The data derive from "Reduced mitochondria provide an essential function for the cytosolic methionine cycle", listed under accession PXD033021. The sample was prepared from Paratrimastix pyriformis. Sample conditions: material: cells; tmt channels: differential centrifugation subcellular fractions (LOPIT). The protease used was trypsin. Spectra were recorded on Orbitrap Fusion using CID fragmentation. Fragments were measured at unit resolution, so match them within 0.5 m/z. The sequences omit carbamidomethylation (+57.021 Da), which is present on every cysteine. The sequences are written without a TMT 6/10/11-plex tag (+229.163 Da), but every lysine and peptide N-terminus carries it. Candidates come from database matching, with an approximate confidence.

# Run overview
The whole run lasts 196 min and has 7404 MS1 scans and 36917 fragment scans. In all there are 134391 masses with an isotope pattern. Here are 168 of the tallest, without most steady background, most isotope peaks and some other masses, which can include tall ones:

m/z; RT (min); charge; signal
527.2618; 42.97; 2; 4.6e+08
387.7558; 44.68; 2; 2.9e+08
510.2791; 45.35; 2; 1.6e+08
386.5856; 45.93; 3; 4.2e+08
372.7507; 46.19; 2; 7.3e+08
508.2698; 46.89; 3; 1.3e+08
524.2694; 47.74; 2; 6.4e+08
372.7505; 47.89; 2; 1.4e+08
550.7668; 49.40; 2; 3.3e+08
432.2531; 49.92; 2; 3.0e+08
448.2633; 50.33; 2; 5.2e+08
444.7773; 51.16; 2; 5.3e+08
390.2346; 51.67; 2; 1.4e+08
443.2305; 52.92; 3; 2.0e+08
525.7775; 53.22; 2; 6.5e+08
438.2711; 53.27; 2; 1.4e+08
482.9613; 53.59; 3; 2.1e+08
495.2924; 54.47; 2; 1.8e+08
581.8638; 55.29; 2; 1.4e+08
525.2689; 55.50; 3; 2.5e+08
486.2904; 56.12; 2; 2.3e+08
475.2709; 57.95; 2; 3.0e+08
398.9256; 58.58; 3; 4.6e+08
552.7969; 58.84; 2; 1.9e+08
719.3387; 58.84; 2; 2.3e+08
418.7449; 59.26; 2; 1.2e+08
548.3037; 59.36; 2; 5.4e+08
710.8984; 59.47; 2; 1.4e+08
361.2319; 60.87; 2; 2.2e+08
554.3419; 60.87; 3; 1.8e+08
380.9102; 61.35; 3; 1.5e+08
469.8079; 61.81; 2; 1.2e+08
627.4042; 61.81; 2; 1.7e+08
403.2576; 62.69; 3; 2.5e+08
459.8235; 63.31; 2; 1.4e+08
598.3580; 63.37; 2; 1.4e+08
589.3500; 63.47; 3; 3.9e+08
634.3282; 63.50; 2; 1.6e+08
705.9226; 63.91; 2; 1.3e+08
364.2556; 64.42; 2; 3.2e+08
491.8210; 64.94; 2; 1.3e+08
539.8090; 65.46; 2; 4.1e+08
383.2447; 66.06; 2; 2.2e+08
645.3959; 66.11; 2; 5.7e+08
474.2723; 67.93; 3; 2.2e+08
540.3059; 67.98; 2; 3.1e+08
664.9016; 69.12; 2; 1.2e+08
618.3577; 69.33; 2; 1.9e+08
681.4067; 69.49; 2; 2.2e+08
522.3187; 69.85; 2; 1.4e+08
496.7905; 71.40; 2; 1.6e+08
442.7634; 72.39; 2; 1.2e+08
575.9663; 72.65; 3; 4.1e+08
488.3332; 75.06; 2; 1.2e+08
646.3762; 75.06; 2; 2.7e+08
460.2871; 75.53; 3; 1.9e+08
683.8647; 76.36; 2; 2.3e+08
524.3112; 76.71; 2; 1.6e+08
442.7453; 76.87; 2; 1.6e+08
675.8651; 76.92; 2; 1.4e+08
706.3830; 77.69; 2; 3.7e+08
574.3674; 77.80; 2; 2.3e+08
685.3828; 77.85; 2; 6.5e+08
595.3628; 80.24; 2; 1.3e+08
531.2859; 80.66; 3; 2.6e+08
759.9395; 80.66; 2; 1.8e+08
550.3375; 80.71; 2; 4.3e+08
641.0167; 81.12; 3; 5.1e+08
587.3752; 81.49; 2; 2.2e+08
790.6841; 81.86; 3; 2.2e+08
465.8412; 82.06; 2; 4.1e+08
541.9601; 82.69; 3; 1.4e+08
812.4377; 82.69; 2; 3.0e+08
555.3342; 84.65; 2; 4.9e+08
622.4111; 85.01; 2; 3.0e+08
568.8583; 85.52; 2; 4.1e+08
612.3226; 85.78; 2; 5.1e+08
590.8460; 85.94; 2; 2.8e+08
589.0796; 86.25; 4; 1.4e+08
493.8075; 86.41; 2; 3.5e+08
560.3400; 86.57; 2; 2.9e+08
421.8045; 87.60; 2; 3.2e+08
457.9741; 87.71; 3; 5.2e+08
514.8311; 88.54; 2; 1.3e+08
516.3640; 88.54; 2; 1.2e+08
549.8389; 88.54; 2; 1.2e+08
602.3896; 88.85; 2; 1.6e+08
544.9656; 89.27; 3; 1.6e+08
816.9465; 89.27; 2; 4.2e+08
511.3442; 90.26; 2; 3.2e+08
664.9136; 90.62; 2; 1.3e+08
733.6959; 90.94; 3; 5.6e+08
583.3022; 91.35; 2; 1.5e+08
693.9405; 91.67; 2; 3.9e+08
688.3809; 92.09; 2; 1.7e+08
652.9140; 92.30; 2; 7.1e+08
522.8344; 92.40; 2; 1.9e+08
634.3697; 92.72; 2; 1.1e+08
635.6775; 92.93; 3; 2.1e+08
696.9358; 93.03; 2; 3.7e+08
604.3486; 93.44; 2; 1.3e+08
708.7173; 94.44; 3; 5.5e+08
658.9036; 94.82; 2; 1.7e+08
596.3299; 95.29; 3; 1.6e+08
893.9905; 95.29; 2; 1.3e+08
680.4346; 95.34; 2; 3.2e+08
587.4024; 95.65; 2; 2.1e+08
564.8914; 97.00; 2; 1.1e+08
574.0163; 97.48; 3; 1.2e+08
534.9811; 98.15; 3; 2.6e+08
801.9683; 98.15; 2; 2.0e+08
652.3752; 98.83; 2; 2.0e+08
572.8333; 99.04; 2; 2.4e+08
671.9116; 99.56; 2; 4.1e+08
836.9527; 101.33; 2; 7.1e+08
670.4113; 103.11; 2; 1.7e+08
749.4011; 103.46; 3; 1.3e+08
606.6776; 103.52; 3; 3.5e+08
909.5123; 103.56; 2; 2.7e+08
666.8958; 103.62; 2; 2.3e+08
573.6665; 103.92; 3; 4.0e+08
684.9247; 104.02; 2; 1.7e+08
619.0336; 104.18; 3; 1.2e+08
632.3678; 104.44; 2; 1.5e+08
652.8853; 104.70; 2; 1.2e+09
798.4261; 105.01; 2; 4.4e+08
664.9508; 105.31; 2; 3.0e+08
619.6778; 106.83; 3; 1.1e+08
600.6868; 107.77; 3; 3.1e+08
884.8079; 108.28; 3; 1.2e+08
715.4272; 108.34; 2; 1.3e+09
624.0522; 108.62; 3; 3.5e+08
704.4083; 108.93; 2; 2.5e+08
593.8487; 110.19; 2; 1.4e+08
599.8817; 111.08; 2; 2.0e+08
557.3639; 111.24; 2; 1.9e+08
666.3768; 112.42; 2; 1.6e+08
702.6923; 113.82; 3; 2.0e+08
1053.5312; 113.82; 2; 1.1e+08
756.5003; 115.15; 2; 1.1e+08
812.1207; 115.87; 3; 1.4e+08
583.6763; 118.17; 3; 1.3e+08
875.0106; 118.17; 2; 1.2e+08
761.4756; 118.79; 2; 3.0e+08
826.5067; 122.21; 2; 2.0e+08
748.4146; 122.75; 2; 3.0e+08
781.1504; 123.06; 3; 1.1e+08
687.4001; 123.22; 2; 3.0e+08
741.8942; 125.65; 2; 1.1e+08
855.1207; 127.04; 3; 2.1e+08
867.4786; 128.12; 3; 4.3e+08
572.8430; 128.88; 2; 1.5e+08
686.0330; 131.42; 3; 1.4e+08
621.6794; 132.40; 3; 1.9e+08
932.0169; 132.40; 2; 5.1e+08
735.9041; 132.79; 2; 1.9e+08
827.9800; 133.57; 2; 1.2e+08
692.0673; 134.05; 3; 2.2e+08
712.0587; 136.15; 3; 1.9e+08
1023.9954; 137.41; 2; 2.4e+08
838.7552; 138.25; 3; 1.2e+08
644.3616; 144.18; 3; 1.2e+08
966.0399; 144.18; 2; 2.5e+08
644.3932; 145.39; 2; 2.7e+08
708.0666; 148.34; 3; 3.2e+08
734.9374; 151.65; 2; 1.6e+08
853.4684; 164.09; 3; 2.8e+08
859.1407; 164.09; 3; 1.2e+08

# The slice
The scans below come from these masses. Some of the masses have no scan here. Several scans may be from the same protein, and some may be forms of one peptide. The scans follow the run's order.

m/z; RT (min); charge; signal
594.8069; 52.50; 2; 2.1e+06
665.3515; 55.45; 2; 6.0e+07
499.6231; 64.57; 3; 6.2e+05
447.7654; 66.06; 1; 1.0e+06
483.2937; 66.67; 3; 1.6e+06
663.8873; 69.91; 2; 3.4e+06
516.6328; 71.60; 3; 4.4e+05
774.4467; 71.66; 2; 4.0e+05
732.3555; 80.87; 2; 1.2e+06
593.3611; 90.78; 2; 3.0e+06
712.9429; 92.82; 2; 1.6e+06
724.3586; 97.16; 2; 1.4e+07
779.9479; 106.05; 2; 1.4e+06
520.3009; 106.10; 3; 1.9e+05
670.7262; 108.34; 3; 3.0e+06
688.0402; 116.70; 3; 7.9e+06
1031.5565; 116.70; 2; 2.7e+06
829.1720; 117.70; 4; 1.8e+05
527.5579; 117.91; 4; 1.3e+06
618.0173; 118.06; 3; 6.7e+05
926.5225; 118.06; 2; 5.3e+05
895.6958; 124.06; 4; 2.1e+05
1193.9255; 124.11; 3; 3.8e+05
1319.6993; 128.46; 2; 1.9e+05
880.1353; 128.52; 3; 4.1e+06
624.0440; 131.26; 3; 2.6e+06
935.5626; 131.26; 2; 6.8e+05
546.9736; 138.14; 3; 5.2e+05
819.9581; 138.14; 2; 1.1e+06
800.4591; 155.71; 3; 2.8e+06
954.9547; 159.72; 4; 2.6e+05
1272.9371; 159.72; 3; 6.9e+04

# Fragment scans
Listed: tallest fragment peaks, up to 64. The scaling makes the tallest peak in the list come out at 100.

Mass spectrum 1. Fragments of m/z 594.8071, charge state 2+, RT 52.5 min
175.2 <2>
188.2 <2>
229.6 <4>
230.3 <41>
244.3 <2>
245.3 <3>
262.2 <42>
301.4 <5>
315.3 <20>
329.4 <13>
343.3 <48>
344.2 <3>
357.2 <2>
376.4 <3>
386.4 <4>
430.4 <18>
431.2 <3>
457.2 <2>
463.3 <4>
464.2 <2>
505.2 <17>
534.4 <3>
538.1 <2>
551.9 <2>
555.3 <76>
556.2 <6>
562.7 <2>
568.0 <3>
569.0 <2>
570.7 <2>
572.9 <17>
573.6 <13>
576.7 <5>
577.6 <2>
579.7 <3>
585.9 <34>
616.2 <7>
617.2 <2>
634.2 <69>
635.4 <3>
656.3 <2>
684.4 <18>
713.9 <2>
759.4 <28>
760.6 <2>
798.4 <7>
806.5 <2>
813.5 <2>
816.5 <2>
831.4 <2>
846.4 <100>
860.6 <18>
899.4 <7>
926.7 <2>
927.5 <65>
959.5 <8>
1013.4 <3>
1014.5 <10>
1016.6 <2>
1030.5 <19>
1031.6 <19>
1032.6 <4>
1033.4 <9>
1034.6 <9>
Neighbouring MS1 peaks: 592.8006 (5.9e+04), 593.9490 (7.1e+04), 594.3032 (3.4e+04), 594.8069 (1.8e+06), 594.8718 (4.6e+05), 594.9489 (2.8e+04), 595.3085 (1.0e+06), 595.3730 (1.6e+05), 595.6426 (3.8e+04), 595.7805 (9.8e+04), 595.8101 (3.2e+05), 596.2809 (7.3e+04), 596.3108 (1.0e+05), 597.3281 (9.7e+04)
Labelled peaks:
- 175.2: y1
- 262.2: y2
- 315.3: a1
- 343.3: b1
- 505.2: y4
- 555.3: b3
- 556.2: b3 iso1
- 585.9: prec-18^2+
- 616.2: y5-18
- 634.2: y5
- 635.4: y5 iso1
- 684.4: b4
- 798.4: b5
- 846.4: y7
- 899.4: a6
- 927.5: b6
- 1014.5: b7
Best hit: LPDENESR [very high]
Protein: Ras-related protein Rab (PAPYR_3083, A0ABQ8UNR5)

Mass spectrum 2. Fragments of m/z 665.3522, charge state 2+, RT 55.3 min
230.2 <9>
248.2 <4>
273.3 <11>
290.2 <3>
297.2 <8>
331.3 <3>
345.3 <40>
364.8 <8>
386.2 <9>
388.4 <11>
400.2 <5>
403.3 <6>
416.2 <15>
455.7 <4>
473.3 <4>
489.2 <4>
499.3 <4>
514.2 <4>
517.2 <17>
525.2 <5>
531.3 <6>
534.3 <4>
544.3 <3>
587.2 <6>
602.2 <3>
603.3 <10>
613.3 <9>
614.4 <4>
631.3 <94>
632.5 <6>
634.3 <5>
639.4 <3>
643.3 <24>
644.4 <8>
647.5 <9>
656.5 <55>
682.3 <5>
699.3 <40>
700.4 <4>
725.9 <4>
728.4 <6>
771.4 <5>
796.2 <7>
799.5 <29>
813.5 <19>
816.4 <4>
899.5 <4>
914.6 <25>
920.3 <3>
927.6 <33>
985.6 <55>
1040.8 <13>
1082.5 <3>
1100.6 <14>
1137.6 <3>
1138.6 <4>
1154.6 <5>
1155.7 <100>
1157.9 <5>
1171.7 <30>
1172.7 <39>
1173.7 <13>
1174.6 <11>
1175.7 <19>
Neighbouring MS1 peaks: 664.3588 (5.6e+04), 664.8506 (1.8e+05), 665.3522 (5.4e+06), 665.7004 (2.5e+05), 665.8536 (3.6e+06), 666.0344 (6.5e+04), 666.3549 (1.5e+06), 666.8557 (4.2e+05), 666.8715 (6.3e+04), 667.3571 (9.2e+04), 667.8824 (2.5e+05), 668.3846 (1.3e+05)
Labelled peaks:
- 273.3: y2-17
- 290.2: y2
- 345.3: b1
- 386.2: y3-17
- 388.4: a2
- 403.3: y3
- 416.2: b2
- 489.2: a3
- 499.3: b3-18
- 517.2: b3
- 531.3: y4
- 603.3: a4
- 613.3: b4-18
- 631.3: b4
- 656.5: prec-18^2+
- 699.3: y6
- 700.4: y6 iso1
- 728.4: b5
- 799.5: b6
- 813.5: y7
- 899.5: a7
- 914.6: y8
- 927.6: b7
- 985.6: y9
- 1040.8: b8
- 1137.6: b9-18
- 1138.6: b9-17
- 1155.7: b9
Best hit: DATNPAQLDR [very high]
Protein: Ras-related protein Rab (PAPYR_3083, A0ABQ8UNR5)

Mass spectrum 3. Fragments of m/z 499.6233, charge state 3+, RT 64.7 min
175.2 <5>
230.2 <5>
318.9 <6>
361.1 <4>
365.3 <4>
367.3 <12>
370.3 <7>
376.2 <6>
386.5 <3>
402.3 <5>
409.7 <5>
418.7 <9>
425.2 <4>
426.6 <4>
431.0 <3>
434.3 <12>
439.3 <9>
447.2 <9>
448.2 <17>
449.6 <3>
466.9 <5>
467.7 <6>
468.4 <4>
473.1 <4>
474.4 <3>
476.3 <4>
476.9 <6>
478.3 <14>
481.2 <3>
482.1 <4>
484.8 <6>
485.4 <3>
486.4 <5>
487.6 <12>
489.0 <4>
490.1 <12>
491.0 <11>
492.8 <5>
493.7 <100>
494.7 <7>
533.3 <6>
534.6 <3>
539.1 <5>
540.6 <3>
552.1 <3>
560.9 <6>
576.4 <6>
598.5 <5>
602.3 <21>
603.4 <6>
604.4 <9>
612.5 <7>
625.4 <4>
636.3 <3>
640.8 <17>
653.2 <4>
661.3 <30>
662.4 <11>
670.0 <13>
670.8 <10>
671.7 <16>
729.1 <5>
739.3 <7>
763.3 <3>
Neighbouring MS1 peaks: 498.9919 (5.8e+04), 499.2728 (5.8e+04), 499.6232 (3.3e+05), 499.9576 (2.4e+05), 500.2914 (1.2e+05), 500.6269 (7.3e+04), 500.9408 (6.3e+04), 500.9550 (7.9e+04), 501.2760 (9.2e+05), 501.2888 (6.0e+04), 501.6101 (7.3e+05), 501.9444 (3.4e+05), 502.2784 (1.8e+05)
Labelled peaks:
- 175.2: y1
- 402.3: y3
- 418.7: y7^2+
- 439.3: b7-18^2+
- 447.2: y8^2+
- 448.2: b7^2+
- 493.7: prec-18^3+
- 533.3: b3
- 602.3: y5
- 603.4: y5 iso1
- 604.4: b4
- 661.3: b5
- 662.4: b5 iso1
- 739.3: y6
Best hit: GVFAGPHTVQVR [high]
Protein: Galectin (PAPYR_8067, A0ABQ8UE05)

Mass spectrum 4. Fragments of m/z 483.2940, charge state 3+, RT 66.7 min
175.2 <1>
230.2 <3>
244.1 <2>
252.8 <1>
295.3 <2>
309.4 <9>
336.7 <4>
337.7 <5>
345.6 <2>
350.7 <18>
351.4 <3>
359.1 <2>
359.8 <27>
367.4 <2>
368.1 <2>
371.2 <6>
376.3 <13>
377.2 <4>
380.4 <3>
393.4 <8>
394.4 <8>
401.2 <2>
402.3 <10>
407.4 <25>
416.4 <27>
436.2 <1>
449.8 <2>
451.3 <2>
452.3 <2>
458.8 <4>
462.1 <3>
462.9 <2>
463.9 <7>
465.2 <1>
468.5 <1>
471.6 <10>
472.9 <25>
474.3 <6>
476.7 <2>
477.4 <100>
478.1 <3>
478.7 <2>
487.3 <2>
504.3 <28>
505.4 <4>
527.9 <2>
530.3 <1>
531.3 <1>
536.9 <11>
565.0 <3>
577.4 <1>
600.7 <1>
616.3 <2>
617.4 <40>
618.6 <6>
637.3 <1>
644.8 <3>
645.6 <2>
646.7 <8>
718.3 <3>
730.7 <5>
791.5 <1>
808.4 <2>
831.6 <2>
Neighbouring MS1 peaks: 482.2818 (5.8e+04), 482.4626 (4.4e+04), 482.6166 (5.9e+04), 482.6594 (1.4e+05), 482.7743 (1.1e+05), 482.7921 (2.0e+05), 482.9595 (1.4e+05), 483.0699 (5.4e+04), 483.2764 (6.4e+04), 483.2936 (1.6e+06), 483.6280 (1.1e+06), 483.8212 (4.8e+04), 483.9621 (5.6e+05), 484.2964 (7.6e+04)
Labelled peaks:
- 309.4: b3^2+ or y3^2+
- 350.7: b4-18^2+
- 359.8: b4^2+
- 376.3: y1
- 377.2: y1 iso1
- 407.4: b5-18^2+ or y5-18^2+
- 416.4: b5^2+ or y5^2+
- 463.9: b6-18^2+
- 472.9: b6^2+
- 477.4: prec-18^3+
- 504.3: y2
- 505.4: y2 iso1
- 527.9: b7-18^2+
- 536.9: b7^2+
- 617.4: b3 or y3
- 718.3: b4
- 730.7: y4
Best hit: SYHTILQK [very high]
Protein: Niemann-Pick type protein 1B (PAPYR_1949, A0ABQ8UVJ2)

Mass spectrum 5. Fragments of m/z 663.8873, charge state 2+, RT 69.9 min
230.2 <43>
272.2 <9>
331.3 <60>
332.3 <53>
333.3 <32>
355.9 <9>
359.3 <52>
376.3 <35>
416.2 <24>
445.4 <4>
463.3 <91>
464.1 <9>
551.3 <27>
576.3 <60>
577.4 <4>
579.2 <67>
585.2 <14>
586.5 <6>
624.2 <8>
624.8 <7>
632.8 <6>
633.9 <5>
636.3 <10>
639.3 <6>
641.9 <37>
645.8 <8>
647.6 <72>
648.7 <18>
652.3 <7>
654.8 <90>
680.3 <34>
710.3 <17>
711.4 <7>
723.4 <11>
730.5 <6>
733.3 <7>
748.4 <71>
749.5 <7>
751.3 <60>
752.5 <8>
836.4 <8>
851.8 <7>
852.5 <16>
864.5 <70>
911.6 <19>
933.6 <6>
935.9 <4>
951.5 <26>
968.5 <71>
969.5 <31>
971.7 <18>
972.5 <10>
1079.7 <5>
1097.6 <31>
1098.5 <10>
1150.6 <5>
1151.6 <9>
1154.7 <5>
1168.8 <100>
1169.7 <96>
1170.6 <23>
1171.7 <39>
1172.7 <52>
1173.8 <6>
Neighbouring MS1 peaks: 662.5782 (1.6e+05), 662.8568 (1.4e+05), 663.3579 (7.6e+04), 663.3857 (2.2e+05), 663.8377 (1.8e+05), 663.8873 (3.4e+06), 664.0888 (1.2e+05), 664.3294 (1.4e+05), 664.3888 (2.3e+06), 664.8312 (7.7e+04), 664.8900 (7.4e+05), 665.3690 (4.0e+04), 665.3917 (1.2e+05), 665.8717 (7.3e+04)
Labelled peaks:
- 331.3: a1
- 359.3: b1
- 376.3: y1
- 416.2: b2
- 445.4: y2-18
- 463.3: y2
- 464.1: y2 iso1
- 551.3: a3
- 576.3: y3
- 577.4: y3 iso1
- 579.2: b3
- 647.6: y4
- 648.7: y4 iso1
- 652.3: a4
- 654.8: prec-18^2+
- 680.3: b4
- 723.4: a5
- 730.5: y5-18
- 733.3: b5-18
- 748.4: y5
- 749.5: y5 iso1
- 751.3: b5
- 752.5: b5 iso1
- 836.4: a6
- 864.5: b6
- 911.6: y6
- 933.6: b7-18
- 951.5: b7
- 968.5: y7
- 969.5: y7 iso1
Best hit: EGYTAISK [very high]
Protein: Niemann-Pick type protein 1B (PAPYR_1949, A0ABQ8UVJ2)

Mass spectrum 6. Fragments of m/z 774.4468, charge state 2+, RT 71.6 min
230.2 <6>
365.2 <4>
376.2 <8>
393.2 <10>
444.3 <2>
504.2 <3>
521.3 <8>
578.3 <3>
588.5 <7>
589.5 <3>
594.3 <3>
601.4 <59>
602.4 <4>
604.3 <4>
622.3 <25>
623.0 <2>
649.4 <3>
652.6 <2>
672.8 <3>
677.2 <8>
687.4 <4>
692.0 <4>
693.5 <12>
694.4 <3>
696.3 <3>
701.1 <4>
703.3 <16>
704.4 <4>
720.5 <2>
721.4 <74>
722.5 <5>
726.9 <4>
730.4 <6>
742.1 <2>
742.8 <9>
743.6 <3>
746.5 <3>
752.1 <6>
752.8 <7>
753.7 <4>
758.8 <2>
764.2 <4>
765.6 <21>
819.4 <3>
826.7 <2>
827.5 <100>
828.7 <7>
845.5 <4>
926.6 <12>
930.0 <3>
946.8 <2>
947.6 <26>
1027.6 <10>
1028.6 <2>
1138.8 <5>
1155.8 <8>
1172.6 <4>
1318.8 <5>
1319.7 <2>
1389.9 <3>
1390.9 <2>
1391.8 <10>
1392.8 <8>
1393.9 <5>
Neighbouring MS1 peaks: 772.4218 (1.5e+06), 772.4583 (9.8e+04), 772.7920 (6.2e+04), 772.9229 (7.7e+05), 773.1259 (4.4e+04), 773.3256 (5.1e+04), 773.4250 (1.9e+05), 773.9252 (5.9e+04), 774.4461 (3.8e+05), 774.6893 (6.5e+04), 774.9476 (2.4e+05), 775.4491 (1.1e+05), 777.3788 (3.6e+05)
Labelled peaks:
- 365.2: a1
- 376.2: y1
- 393.2: b1
- 521.3: b2
- 594.3: a3
- 601.4: y3
- 602.4: y3 iso1
- 604.3: b3-18
- 622.3: b3
- 693.5: a4
- 703.3: b4-18
- 721.4: b4
- 722.5: b4 iso1
- 730.4: y4
- 765.6: prec-18^2+
- 827.5: y5
- 926.6: y6
- 947.6: b6
- 1027.6: y7
- 1028.6: y7 iso1
- 1155.8: y8
- 1172.6: b8
Best hit: YQTVPEPQK [very high]
Protein: Exportin-T (PAPYR_693, A0ABQ8UU86)

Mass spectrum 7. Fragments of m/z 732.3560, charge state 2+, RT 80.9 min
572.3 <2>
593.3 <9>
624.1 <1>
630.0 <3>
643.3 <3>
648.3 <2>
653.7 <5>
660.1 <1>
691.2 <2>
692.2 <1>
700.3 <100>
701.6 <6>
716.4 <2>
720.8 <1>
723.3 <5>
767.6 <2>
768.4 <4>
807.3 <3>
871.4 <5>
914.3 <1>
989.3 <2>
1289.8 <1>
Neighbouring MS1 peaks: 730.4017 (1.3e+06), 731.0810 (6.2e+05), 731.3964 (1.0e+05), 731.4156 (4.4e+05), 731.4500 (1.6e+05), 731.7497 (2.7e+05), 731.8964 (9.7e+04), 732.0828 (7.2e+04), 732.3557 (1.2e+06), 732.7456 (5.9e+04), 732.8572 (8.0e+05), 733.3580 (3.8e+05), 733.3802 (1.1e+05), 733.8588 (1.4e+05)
Labelled peaks:
- 593.3: b3
- 723.3: prec-18^2+
- 871.4: y7
Best hit: TFDVSYM(+15.99)AER [high]
Protein: Niemann-Pick type protein 1B (PAPYR_1949, A0ABQ8UVJ2)

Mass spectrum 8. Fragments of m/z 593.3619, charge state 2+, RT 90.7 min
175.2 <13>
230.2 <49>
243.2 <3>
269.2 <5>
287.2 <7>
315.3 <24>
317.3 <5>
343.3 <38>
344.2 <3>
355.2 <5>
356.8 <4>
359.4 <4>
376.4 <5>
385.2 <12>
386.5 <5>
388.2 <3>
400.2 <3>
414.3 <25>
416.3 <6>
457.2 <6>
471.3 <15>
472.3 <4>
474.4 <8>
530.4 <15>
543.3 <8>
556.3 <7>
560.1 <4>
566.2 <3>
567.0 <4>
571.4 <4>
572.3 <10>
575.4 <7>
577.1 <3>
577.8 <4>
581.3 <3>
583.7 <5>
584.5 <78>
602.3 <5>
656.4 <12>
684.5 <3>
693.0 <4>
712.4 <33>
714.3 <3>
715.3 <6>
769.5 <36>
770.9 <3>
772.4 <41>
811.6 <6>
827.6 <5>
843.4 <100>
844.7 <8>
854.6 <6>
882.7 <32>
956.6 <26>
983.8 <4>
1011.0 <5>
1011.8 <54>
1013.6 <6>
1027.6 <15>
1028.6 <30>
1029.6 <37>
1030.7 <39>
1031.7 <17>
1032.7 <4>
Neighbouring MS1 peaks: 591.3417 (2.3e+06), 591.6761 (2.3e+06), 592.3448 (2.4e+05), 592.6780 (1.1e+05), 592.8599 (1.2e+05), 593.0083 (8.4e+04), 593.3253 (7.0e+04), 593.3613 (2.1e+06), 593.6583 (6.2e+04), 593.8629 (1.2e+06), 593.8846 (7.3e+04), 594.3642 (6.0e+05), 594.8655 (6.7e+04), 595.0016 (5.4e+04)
Labelled peaks:
- 175.2: y1
- 287.2: y2-17
- 315.3: a1
- 343.3: b1
- 400.2: y3-17
- 414.3: b2
- 457.2: y4-17
- 471.3: b3
- 472.3: b3 iso1
- 474.4: y4
- 584.5: prec-18^2+
- 602.3: y5
- 684.5: a5
- 712.4: b5
- 769.5: b6
- 772.4: y7
- 843.4: y8
- 854.6: a7
- 882.7: b7
- 1011.8: b8
Best hit: IAGLQGLER [very high]
Protein: Dynein axonemal light chain 1 (PAPYR_10547, A0ABQ8U8J6)

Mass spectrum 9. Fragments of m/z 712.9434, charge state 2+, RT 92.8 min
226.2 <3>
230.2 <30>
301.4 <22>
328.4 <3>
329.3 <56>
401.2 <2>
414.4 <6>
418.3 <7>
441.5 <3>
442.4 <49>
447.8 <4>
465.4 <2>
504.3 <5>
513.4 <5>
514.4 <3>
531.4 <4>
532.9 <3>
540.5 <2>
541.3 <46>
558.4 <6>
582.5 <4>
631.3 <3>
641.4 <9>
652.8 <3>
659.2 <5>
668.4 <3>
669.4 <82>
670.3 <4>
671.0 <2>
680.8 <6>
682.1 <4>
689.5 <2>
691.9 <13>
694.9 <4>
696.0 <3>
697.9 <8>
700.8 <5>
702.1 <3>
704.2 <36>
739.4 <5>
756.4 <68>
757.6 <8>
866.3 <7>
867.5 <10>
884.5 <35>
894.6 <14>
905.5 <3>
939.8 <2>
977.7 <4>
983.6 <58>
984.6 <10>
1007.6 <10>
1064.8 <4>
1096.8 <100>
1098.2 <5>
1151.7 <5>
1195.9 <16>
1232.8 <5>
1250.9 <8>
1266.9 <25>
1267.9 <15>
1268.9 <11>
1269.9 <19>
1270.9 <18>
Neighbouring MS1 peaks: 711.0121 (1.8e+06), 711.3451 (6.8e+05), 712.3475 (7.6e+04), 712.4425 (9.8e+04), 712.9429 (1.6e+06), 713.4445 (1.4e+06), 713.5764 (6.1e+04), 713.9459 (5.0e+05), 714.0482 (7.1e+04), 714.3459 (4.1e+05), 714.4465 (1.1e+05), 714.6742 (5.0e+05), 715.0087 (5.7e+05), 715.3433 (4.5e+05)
Labelled peaks:
- 301.4: a1
- 329.3: b1
- 401.2: y4-17
- 414.4: a2
- 418.3: y4
- 442.4: b2
- 531.4: y5
- 541.3: b3
- 641.4: y6-18 or a4
- 669.4: b4
- 670.3: b4 iso1
- 704.2: prec-18^2+
- 739.4: y7-17
- 756.4: y7
- 757.6: y7 iso1
- 867.5: y8-17
- 884.5: y8
- 894.6: b6
- 983.6: y9
- 984.6: y9 iso1
- 1007.6: b7
- 1064.8: b8
- 1096.8: y10
- 1151.7: b9
- 1232.8: b10-18
- 1250.9: b10
Best hit: VIVQPQLGSVR [very high]
Protein: EF-hand domain-containing protein (PAPYR_755, A0ABQ8UZD1)

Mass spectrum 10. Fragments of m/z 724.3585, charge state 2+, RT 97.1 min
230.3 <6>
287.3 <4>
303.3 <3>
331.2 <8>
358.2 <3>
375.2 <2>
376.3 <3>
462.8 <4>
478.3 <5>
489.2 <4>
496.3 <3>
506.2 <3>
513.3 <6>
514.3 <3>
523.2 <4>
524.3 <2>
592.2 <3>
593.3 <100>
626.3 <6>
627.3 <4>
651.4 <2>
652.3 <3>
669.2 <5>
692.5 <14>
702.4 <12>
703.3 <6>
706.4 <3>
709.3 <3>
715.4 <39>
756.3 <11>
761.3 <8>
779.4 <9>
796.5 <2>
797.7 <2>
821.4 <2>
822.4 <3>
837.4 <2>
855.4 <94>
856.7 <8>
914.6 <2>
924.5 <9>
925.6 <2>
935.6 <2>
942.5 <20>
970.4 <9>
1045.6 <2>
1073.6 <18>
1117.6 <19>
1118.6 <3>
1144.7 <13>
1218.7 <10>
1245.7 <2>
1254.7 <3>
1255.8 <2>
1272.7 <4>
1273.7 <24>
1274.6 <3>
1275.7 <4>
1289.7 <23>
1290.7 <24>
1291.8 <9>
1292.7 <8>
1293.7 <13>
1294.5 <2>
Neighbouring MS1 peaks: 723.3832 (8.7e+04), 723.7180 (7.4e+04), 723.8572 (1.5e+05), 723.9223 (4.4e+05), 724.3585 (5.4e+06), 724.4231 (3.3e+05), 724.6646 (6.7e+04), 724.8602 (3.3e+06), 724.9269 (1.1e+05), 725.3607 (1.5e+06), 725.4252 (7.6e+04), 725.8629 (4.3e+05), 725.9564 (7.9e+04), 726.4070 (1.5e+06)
Labelled peaks:
- 303.3: a1
- 331.2: b1
- 358.2: y3-17
- 375.2: y3
- 478.3: b2
- 489.2: y4-17
- 506.2: y4
- 593.3: b3
- 651.4: y5-18
- 652.3: y5-17
- 692.5: b4
- 715.4: prec-18^2+
- 756.3: y6
- 779.4: b5
- 837.4: y7-18
- 855.4: y7
- 914.6: a6
- 924.5: b6-18
- 925.6: b6-18 iso1
- 942.5: b6
- 970.4: y8
- 1073.6: b7
- 1117.6: y9
- 1118.6: y9 iso1
- 1144.7: b8
- 1273.7: b9
- 1274.6: b9 iso1
Best hit: TFDVSYMAER [very high]
Protein: Niemann-Pick type protein 1B (PAPYR_1949, A0ABQ8UVJ2)

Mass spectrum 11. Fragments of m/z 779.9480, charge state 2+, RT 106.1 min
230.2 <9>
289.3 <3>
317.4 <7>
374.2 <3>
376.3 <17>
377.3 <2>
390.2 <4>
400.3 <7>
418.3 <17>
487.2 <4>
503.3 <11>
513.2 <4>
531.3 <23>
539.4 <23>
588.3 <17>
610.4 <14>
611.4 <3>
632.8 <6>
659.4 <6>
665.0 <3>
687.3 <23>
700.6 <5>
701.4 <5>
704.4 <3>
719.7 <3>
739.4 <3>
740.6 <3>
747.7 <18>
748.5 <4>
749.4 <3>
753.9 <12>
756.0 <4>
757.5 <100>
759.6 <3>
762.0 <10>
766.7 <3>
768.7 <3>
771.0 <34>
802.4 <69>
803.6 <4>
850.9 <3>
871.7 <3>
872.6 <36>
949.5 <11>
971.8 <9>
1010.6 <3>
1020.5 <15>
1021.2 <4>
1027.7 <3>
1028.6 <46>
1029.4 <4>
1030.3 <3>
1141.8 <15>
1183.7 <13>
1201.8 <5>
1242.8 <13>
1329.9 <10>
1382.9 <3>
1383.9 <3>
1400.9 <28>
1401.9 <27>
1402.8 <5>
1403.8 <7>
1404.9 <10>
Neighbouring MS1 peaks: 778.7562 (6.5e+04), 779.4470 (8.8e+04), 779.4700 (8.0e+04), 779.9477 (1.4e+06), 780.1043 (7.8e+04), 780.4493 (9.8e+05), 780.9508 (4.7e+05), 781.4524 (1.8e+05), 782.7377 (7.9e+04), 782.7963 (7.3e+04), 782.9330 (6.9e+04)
Labelled peaks:
- 289.3: a1
- 317.4: b1
- 376.3: y1
- 377.3: y1 iso1
- 390.2: a2
- 400.3: b2-18
- 418.3: b2
- 503.3: a3
- 513.2: b3-18
- 531.3: b3
- 539.4: y2
- 588.3: b4
- 610.4: y3
- 611.4: y3 iso1
- 659.4: a5
- 687.3: b5
- 739.4: y4-18
- 757.5: y4
- 771.0: prec-18^2+
- 802.4: b6
- 803.6: b6 iso1
- 872.6: y5
- 949.5: b7
- 971.8: y6
- 1010.6: y7-18
- 1020.5: b8
- 1028.6: y7
- 1029.4: y7 iso1
- 1141.8: y8
- 1183.7: b9
- 1242.8: y9
Best hit: STIGVDFAYK [very high]
Protein: Ras-related protein Rab (PAPYR_3083, A0ABQ8UNR5)

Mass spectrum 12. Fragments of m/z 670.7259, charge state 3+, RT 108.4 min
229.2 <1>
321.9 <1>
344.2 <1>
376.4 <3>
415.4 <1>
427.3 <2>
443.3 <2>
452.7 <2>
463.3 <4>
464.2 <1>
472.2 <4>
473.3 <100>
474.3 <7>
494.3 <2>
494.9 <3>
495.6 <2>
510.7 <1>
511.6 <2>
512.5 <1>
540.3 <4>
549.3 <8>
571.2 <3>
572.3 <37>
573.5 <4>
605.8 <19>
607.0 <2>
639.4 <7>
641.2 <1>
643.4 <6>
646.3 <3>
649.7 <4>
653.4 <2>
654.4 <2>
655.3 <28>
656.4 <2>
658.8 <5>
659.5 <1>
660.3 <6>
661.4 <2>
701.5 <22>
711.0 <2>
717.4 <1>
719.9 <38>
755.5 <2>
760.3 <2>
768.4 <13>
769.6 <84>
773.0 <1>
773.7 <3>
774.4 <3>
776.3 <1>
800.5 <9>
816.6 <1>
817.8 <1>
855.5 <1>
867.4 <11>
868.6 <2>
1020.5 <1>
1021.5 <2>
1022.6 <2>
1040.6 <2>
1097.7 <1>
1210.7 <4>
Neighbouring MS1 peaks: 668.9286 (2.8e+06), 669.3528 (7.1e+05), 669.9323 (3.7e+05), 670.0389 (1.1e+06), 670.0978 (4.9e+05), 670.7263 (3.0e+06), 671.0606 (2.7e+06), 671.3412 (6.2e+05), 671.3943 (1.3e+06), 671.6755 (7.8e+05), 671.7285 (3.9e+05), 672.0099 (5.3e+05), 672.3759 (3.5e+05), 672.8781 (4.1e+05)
Labelled peaks:
- 376.4: y1
- 473.3: y2
- 474.3: y2 iso1
- 540.3: b9-18^2+
- 549.3: b9^2+
- 572.3: b3
- 573.5: b3 iso1
- 605.8: b10^2+
- 643.4: a4
- 646.3: b11-18^2+
- 655.3: b11^2+
- 701.5: y4
- 719.9: y12^2+ or b12^2+
- 768.4: b5
- 769.6: b13^2+
- 800.5: y5
- 1040.6: b8
- 1210.7: b10
Best hit: NVEVPSGQGLVEVPK [very high]
Protein: Galectin (PAPYR_8067, A0ABQ8UE05)

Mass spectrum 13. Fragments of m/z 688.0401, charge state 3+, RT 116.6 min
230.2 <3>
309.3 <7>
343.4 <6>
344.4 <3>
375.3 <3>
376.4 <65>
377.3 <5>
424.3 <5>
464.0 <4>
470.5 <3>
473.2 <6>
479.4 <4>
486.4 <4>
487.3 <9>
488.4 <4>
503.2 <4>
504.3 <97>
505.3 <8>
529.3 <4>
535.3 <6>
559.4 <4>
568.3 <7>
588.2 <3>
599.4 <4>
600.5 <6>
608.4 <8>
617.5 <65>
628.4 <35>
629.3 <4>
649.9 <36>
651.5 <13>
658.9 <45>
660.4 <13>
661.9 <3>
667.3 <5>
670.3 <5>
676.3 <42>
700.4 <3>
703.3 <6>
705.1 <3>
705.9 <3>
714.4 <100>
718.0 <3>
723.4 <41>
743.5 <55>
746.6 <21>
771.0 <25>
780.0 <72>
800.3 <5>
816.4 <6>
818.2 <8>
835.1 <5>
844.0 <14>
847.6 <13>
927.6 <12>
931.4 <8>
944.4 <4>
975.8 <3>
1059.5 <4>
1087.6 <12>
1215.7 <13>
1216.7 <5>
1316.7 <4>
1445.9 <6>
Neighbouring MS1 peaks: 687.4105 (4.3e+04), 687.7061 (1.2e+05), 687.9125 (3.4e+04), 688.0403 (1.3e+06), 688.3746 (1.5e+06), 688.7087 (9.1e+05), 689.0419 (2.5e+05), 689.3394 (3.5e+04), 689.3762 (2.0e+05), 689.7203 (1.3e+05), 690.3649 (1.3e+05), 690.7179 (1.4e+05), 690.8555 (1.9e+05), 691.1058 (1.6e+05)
Labelled peaks:
- 309.3: y3^2+
- 343.4: b1
- 376.4: y1
- 377.3: y1 iso1
- 479.4: y6-18^2+
- 486.4: y2-18
- 487.3: y2-17
- 504.3: y2
- 505.3: y2 iso1
- 529.3: b2
- 559.4: y7-18^2+
- 568.3: y7^2+
- 608.4: b8^2+
- 617.5: y3
- 628.4: b3
- 629.3: b3 iso1
- 649.9: b9-18^2+
- 651.5: y9-18^2+
- 658.9: b9^2+
- 660.4: y9^2+
- 714.4: b10-18^2+
- 718.0: y10^2+
- 723.4: b10^2+
- 743.5: b4
- 746.6: y4
- 771.0: b11-18^2+
- 780.0: b11^2+
- 835.1: b12-18^2+
- 844.0: b12^2+
- 847.6: y5
- 927.6: b6
- 975.8: y6
- 1087.6: b7
- 1215.7: b8
- 1216.7: b8 iso1
- 1316.7: b9
- 1445.9: b10
Best hit: LWVDPSCQTELQK [very high]
Protein: Niemann-Pick type protein 1B (PAPYR_1949, A0ABQ8UVJ2)

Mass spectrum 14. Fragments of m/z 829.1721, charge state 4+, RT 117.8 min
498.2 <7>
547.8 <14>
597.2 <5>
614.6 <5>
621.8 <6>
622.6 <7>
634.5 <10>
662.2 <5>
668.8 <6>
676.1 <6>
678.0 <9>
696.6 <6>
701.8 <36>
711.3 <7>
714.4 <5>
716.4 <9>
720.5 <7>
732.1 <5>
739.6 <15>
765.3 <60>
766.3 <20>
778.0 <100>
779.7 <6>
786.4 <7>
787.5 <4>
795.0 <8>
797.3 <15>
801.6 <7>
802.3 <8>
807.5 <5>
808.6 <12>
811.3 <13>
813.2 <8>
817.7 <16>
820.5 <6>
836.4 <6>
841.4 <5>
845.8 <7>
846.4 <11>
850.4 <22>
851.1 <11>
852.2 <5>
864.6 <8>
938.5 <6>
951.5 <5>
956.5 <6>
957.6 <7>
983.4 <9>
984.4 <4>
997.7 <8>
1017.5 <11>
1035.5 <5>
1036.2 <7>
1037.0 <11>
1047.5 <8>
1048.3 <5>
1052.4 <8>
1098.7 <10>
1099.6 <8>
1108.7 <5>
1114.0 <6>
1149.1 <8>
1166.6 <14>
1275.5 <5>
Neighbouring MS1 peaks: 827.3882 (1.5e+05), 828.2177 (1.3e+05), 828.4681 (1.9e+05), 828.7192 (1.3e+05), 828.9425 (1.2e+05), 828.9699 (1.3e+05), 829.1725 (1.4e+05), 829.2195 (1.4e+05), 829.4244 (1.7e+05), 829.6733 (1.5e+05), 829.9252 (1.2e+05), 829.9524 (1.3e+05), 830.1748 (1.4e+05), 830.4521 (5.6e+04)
Labelled peaks:
- 547.8: b8^2+
- 634.5: b16^3+
- 678.0: b17^3+
- 701.8: b18^3+
- 739.6: b19^3+
- 765.3: y6
- 766.3: y6 iso1
- 778.0: b20^3+
- 836.4: y7
- 841.4: b6-17
- 846.4: b14^2+
- 983.4: y8
- 984.4: y8 iso1
- 1047.5: b27^3+
- 1098.7: y9
- 1099.6: y9 iso1
- 1108.7: b19^2+
Best hit: TNNEGLHVPGAHYAPIMALDFAPTTQYR [moderate]
Protein: EF-hand domain-containing protein (PAPYR_755, A0ABQ8UZD1), if the peptide is right

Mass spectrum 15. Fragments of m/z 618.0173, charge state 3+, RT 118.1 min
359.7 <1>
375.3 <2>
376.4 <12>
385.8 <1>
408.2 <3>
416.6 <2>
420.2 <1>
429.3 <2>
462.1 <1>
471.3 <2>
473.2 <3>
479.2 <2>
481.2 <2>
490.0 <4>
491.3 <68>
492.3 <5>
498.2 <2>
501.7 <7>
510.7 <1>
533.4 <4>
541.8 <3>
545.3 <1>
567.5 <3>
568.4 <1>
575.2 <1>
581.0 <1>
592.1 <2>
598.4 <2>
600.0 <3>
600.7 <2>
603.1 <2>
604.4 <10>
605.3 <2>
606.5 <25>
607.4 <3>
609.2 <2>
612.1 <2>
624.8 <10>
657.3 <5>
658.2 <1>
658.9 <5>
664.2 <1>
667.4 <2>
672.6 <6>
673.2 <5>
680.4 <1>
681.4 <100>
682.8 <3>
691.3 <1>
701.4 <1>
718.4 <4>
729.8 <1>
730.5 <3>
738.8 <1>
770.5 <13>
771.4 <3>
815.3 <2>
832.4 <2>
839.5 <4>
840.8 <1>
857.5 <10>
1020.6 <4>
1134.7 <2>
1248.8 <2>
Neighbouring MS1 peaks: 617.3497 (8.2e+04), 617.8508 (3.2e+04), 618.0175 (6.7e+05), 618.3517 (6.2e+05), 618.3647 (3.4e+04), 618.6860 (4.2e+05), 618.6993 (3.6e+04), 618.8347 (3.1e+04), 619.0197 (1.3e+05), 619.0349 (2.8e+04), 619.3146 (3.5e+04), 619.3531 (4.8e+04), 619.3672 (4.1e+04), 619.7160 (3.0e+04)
Labelled peaks:
- 376.4: y1
- 416.6: y5^2+
- 471.3: b2
- 473.2: y2-18
- 491.3: y2
- 492.3: y2 iso1
- 501.7: b6-18^2+
- 541.8: y7^2+
- 604.4: y3
- 605.3: y3 iso1
- 624.8: b8^2+
- 657.3: b3
- 658.2: b3 iso1
- 681.4: b9^2+
- 718.4: y4
- 770.5: b4
- 771.4: b4 iso1
- 832.4: y5
- 839.5: b5-18
- 857.5: b5
- 1020.6: b6
- 1134.7: b7
Best hit: QLWLSYNNIDK [very high]
Protein: Dynein axonemal light chain 1 (PAPYR_10547, A0ABQ8U8J6)

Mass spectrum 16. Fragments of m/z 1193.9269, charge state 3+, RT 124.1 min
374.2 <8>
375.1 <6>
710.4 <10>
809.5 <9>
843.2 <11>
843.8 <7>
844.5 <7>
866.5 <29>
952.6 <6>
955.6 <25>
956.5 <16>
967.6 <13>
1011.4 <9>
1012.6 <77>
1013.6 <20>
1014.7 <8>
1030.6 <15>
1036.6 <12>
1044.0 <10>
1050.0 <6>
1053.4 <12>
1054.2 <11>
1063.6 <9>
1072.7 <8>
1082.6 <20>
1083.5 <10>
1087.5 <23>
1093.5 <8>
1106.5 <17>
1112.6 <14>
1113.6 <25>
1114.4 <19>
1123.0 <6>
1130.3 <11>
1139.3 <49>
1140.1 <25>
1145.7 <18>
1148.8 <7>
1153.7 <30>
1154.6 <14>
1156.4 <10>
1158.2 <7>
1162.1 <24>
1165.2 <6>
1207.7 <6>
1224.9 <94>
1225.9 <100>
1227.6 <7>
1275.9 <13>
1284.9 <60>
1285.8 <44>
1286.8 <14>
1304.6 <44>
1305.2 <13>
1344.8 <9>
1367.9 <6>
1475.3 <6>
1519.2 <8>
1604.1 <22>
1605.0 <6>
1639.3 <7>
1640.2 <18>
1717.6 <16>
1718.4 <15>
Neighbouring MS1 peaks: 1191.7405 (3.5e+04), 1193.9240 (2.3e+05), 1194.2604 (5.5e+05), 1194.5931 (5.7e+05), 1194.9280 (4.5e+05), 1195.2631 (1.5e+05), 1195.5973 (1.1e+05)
Labelled peaks:
- 374.2: y4
- 955.6: y11
- 956.5: y11 iso1
- 1012.6: y12
- 1013.6: y12 iso1
- 1082.6: b8
- 1083.5: b8 iso1
- 1112.6: b21^2+
- 1113.6: y13
- 1114.4: y13 iso1
- 1139.3: b22-18^2+
- 1153.7: b9
- 1154.6: b9 iso1
- 1207.7: b10-17
- 1224.9: b10 or b24-18^2+
- 1275.9: b25-18^2+
- 1284.9: b25^2+
- 1519.2: b31^2+
- 1604.1: b33^2+
- 1639.3: b34^2+
- 1717.6: b36^2+
Best hit: IDQEQPAAAAPAEGEGDATATATATGPATAAAVAGVQ [high]
Protein: Dynein axonemal light chain 1 (PAPYR_10547, A0ABQ8U8J6)

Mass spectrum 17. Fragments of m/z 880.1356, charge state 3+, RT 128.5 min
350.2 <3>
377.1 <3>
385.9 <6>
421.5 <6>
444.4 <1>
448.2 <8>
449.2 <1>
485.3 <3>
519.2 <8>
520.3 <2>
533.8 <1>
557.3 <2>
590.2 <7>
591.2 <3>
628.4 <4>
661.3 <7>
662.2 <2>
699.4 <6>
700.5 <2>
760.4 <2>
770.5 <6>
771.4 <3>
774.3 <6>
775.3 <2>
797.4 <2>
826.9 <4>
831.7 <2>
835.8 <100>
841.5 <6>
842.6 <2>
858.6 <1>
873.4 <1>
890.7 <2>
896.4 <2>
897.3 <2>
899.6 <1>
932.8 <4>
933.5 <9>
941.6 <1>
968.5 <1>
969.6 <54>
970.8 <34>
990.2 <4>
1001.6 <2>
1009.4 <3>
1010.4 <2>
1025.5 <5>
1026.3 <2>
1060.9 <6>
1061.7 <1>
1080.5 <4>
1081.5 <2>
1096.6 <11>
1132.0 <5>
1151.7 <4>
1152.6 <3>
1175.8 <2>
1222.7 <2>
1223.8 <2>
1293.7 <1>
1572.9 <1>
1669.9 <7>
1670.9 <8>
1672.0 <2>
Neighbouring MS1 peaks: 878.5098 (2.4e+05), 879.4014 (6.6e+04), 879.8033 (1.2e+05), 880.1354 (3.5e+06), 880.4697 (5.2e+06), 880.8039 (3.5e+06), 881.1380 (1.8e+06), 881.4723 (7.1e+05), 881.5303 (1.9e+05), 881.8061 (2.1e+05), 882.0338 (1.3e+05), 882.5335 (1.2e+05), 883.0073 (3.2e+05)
Labelled peaks:
- 377.1: y3
- 448.2: y4
- 449.2: y4 iso1
- 519.2: y5
- 520.3: y5 iso1
- 557.3: b3
- 590.2: y6
- 591.2: y6 iso1
- 628.4: b4
- 661.3: y7
- 662.2: y7 iso1
- 699.4: b5
- 700.5: b5 iso1
- 770.5: b6
- 771.4: b6 iso1
- 774.3: y8
- 775.3: y8 iso1
- 835.8: y16^2+
- 841.5: b7
- 842.6: b7 iso1
- 873.4: y9
- 969.6: b8
- 970.8: b8 iso1
- 1096.6: b20^2+
- 1669.9: y16
- 1670.9: y16 iso1
Best hit: TLLAAAAQPPESEEQVLAAAASDR [very high]
Protein: Niemann-Pick type protein 1B (PAPYR_1949, A0ABQ8UVJ2)

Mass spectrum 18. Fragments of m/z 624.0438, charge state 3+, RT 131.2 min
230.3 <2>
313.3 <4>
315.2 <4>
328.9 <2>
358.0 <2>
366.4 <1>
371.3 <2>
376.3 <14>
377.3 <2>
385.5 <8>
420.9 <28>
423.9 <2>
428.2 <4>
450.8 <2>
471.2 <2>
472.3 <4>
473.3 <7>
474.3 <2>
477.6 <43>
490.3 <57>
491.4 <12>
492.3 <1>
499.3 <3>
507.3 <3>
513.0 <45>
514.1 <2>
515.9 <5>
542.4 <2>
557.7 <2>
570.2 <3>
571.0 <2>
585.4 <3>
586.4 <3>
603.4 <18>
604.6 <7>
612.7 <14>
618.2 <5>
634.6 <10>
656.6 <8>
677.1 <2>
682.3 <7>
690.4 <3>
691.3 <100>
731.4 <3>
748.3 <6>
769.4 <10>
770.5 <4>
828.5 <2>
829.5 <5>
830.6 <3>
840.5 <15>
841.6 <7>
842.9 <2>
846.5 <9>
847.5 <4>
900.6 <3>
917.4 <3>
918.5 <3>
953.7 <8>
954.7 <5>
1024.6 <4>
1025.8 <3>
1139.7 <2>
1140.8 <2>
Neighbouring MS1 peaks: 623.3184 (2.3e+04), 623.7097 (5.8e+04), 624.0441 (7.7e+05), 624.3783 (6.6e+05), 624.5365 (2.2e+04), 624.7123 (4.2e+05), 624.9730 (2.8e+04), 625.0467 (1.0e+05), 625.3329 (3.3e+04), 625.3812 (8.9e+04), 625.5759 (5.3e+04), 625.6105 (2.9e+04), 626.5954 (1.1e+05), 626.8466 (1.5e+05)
Labelled peaks:
- 376.3: y1
- 377.3: y1 iso1
- 420.9: b7^2+
- 423.9: y5^2+
- 472.3: y2-18
- 473.3: y2-17
- 474.3: y2-17 iso1
- 477.6: b8^2+
- 490.3: y2
- 491.4: y2 iso1
- 513.0: b9^2+
- 515.9: y7^2+
- 585.4: b4
- 586.4: y3-17
- 603.4: y3
- 604.6: y3 iso1
- 634.6: b11^2+ or y10-18^2+
- 691.3: b12^2+
- 731.4: y4
- 769.4: b6
- 770.5: b6 iso1
- 829.5: y5-17
- 830.6: y5-17 iso1
- 840.5: b7
- 841.6: b7 iso1
- 846.5: y5
- 847.5: y5 iso1
- 917.4: y6
- 953.7: b8
- 954.7: b8 iso1
- 1024.6: b9
- 1139.7: b10
- 1140.8: b10 iso1
Best hit: GLANAIALADQLNK [very high]
Protein: Niemann-Pick type protein 1B (PAPYR_1949, A0ABQ8UVJ2)

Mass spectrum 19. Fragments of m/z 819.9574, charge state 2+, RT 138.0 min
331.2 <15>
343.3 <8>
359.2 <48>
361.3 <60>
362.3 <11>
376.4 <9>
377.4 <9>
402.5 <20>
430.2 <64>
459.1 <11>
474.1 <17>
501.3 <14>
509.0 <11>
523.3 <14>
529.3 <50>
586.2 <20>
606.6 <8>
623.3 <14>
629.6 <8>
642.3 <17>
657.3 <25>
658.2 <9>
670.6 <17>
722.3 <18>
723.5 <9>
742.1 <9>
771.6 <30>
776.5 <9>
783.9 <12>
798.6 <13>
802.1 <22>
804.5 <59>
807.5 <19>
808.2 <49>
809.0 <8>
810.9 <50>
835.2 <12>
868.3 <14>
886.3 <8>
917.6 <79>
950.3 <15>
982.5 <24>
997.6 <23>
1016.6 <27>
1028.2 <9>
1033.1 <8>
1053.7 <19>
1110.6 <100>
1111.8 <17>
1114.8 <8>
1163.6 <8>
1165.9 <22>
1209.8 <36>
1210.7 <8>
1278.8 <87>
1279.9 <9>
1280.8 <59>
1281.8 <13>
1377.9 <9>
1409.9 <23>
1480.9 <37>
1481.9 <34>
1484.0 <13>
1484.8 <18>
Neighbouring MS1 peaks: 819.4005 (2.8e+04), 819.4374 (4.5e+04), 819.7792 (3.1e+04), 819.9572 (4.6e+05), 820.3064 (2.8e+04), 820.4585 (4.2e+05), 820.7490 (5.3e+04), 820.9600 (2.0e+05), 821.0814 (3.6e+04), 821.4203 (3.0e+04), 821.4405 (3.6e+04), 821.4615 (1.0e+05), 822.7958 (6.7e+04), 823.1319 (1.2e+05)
Labelled peaks:
- 331.2: a1
- 343.3: y3-18
- 359.2: b1
- 361.3: y3
- 362.3: y3 iso1
- 402.5: a2
- 430.2: b2
- 501.3: a3
- 529.3: b3
- 586.2: b4
- 623.3: y5
- 629.6: a5
- 657.3: b5
- 658.2: b5 iso1
- 722.3: y6
- 804.5: b6
- 810.9: prec-18^2+
- 917.6: b7
- 982.5: y8
- 1016.6: b8
- 1053.7: y9
- 1110.6: y10
- 1163.6: b9
- 1209.8: y11
- 1210.7: y11 iso1
- 1278.8: b10
- 1279.9: b10 iso1
- 1280.8: y12
- 1281.8: y12 iso1
- 1377.9: b11
Best hit: EAVGAFIVFDVSR [very high]
Protein: Ras-related protein Rab (PAPYR_3083, A0ABQ8UNR5)

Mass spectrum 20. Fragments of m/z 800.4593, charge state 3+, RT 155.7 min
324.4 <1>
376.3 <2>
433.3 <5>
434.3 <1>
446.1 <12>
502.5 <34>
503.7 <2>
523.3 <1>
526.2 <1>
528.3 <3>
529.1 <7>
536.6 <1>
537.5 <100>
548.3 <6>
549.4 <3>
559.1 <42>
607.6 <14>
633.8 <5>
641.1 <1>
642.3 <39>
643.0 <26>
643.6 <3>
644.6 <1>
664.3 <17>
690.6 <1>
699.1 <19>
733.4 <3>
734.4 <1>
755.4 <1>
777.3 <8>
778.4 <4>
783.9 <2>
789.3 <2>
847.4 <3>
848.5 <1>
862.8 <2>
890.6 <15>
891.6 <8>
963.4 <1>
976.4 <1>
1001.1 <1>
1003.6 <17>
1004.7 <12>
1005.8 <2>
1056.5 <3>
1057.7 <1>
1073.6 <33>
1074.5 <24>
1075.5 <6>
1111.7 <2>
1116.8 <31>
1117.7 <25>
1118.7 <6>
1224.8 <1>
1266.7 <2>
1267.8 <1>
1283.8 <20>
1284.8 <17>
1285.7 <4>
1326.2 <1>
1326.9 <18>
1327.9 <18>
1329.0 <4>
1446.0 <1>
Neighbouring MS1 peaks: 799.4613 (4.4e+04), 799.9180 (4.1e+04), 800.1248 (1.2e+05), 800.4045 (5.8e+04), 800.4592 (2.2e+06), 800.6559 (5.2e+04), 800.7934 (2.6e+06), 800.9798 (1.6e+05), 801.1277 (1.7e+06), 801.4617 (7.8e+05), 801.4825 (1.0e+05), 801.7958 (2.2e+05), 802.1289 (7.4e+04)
Labelled peaks: no assignments
Best hit: unidentified

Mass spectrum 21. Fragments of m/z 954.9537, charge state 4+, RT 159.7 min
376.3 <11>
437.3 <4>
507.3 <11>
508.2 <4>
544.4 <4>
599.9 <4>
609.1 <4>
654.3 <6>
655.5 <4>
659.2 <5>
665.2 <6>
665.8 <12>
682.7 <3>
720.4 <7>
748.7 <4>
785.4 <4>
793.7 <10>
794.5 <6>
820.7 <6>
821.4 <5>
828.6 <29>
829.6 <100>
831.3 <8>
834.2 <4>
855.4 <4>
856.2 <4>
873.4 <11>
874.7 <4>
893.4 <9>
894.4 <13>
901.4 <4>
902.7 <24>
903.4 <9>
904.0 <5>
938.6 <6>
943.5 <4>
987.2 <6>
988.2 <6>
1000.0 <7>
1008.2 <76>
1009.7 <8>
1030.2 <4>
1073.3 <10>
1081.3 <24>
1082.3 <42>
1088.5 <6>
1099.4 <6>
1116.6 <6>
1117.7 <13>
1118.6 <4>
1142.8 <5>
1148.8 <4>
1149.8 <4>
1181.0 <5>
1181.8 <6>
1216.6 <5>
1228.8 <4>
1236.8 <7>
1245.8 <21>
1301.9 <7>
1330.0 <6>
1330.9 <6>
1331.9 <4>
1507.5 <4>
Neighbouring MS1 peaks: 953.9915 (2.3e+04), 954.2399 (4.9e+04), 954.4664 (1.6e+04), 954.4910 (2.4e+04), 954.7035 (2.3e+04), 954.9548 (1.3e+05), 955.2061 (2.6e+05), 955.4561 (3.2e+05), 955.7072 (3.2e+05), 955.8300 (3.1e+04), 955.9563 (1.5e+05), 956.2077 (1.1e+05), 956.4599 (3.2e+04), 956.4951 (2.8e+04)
Labelled peaks:
- 376.3: y1
- 507.3: y2
- 508.2: y2 iso1
- 544.4: b3
- 654.3: y3
- 659.2: b4
- 793.7: b12^2+
- 873.4: b6
- 893.4: y13^2+ or b14-18^2+
- 902.7: b14^2+
- 1081.3: y16^2+ or b17-18^2+
- 1088.5: b8
- 1116.6: y17^2+
- 1216.6: b9
Best hit: SQVDTLNTQIQQAFPMFGSCTSCMSNFMK [high]
Protein: Niemann-Pick type protein 1B (PAPYR_1949, A0ABQ8UVJ2)

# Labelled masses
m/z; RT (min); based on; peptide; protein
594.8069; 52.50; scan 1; LPDENESR; Ras-related protein Rab (A0ABQ8UNR5)
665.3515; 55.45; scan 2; DATNPAQLDR; Ras-related protein Rab (A0ABQ8UNR5)
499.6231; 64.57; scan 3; GVFAGPHTVQVR; Galectin (A0ABQ8UE05)
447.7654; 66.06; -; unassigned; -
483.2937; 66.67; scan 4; SYHTILQK; Niemann-Pick type protein 1B (A0ABQ8UVJ2)
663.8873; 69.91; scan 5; EGYTAISK; Niemann-Pick type protein 1B (A0ABQ8UVJ2)
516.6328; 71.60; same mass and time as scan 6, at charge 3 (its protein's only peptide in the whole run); YQTVPEPQK; Exportin-T (A0ABQ8UU86) (rests on one peptide)
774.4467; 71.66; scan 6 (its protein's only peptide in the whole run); YQTVPEPQK; Exportin-T (A0ABQ8UU86) (rests on one peptide)
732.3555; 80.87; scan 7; TFDVSYM(+15.99)AER; Niemann-Pick type protein 1B (A0ABQ8UVJ2)
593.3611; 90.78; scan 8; IAGLQGLER; Dynein axonemal light chain 1 (A0ABQ8U8J6)
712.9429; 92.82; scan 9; VIVQPQLGSVR; EF-hand domain-containing protein (A0ABQ8UZD1)
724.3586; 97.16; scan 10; TFDVSYMAER; Niemann-Pick type protein 1B (A0ABQ8UVJ2)
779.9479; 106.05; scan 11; STIGVDFAYK; Ras-related protein Rab (A0ABQ8UNR5)
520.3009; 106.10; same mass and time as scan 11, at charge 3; STIGVDFAYK; Ras-related protein Rab (A0ABQ8UNR5)
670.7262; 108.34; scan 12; NVEVPSGQGLVEVPK; Galectin (A0ABQ8UE05)
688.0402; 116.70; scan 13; LWVDPSCQTELQK; Niemann-Pick type protein 1B (A0ABQ8UVJ2)
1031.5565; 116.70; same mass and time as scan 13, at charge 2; LWVDPSCQTELQK; Niemann-Pick type protein 1B (A0ABQ8UVJ2)
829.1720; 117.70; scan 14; TNNEGLHVPGAHYAPIMALDFAPTTQYR (uncertain); EF-hand domain-containing protein (A0ABQ8UZD1), if the peptide is right
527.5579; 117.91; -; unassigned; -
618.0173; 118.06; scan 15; QLWLSYNNIDK; Dynein axonemal light chain 1 (A0ABQ8U8J6)
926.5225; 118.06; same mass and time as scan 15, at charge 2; QLWLSYNNIDK; Dynein axonemal light chain 1 (A0ABQ8U8J6)
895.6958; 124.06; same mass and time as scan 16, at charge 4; IDQEQPAAAAPAEGEGDATATATATGPATAAAVAGVQ; Dynein axonemal light chain 1 (A0ABQ8U8J6)
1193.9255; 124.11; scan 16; IDQEQPAAAAPAEGEGDATATATATGPATAAAVAGVQ; Dynein axonemal light chain 1 (A0ABQ8U8J6)
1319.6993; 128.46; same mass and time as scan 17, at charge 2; TLLAAAAQPPESEEQVLAAAASDR; Niemann-Pick type protein 1B (A0ABQ8UVJ2)
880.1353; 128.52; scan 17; TLLAAAAQPPESEEQVLAAAASDR; Niemann-Pick type protein 1B (A0ABQ8UVJ2)
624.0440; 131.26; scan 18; GLANAIALADQLNK; Niemann-Pick type protein 1B (A0ABQ8UVJ2)
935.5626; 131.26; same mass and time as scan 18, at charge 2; GLANAIALADQLNK; Niemann-Pick type protein 1B (A0ABQ8UVJ2)
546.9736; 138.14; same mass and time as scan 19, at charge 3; EAVGAFIVFDVSR; Ras-related protein Rab (A0ABQ8UNR5)
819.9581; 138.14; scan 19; EAVGAFIVFDVSR; Ras-related protein Rab (A0ABQ8UNR5)
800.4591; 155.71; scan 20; unassigned; -
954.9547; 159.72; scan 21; SQVDTLNTQIQQAFPMFGSCTSCMSNFMK; Niemann-Pick type protein 1B (A0ABQ8UVJ2)
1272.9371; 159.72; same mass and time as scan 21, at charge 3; SQVDTLNTQIQQAFPMFGSCTSCMSNFMK; Niemann-Pick type protein 1B (A0ABQ8UVJ2)

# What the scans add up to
- Scans 1, 2, 11 and 19: 4 peptides of Ras-related protein Rab (PAPYR_3083, A0ABQ8UNR5). These scans cover residues 47-56, 89-101, 121-128 and 143-152 of its 224 residues.
- Scans 3 and 12: 2 peptides of Galectin (PAPYR_8067, A0ABQ8UE05). These scans cover residues 288-302 and 368-379 of its 414 residues.
- Scans 4, 5, 7, 10, 13, 17, 18 and 21: 7 peptides of Niemann-Pick type protein 1B (PAPYR_1949, A0ABQ8UVJ2). These scans cover residues 74-102, 278-301, 367-379, 401-408, 548-557, 1061-1068 and 1075-1088 of its 1317 residues.
- Scans 8, 15 and 16: 3 peptides of Dynein axonemal light chain 1 (PAPYR_10547, A0ABQ8U8J6). These scans cover residues 60-68, 94-104 and 175-211 of its 211 residues.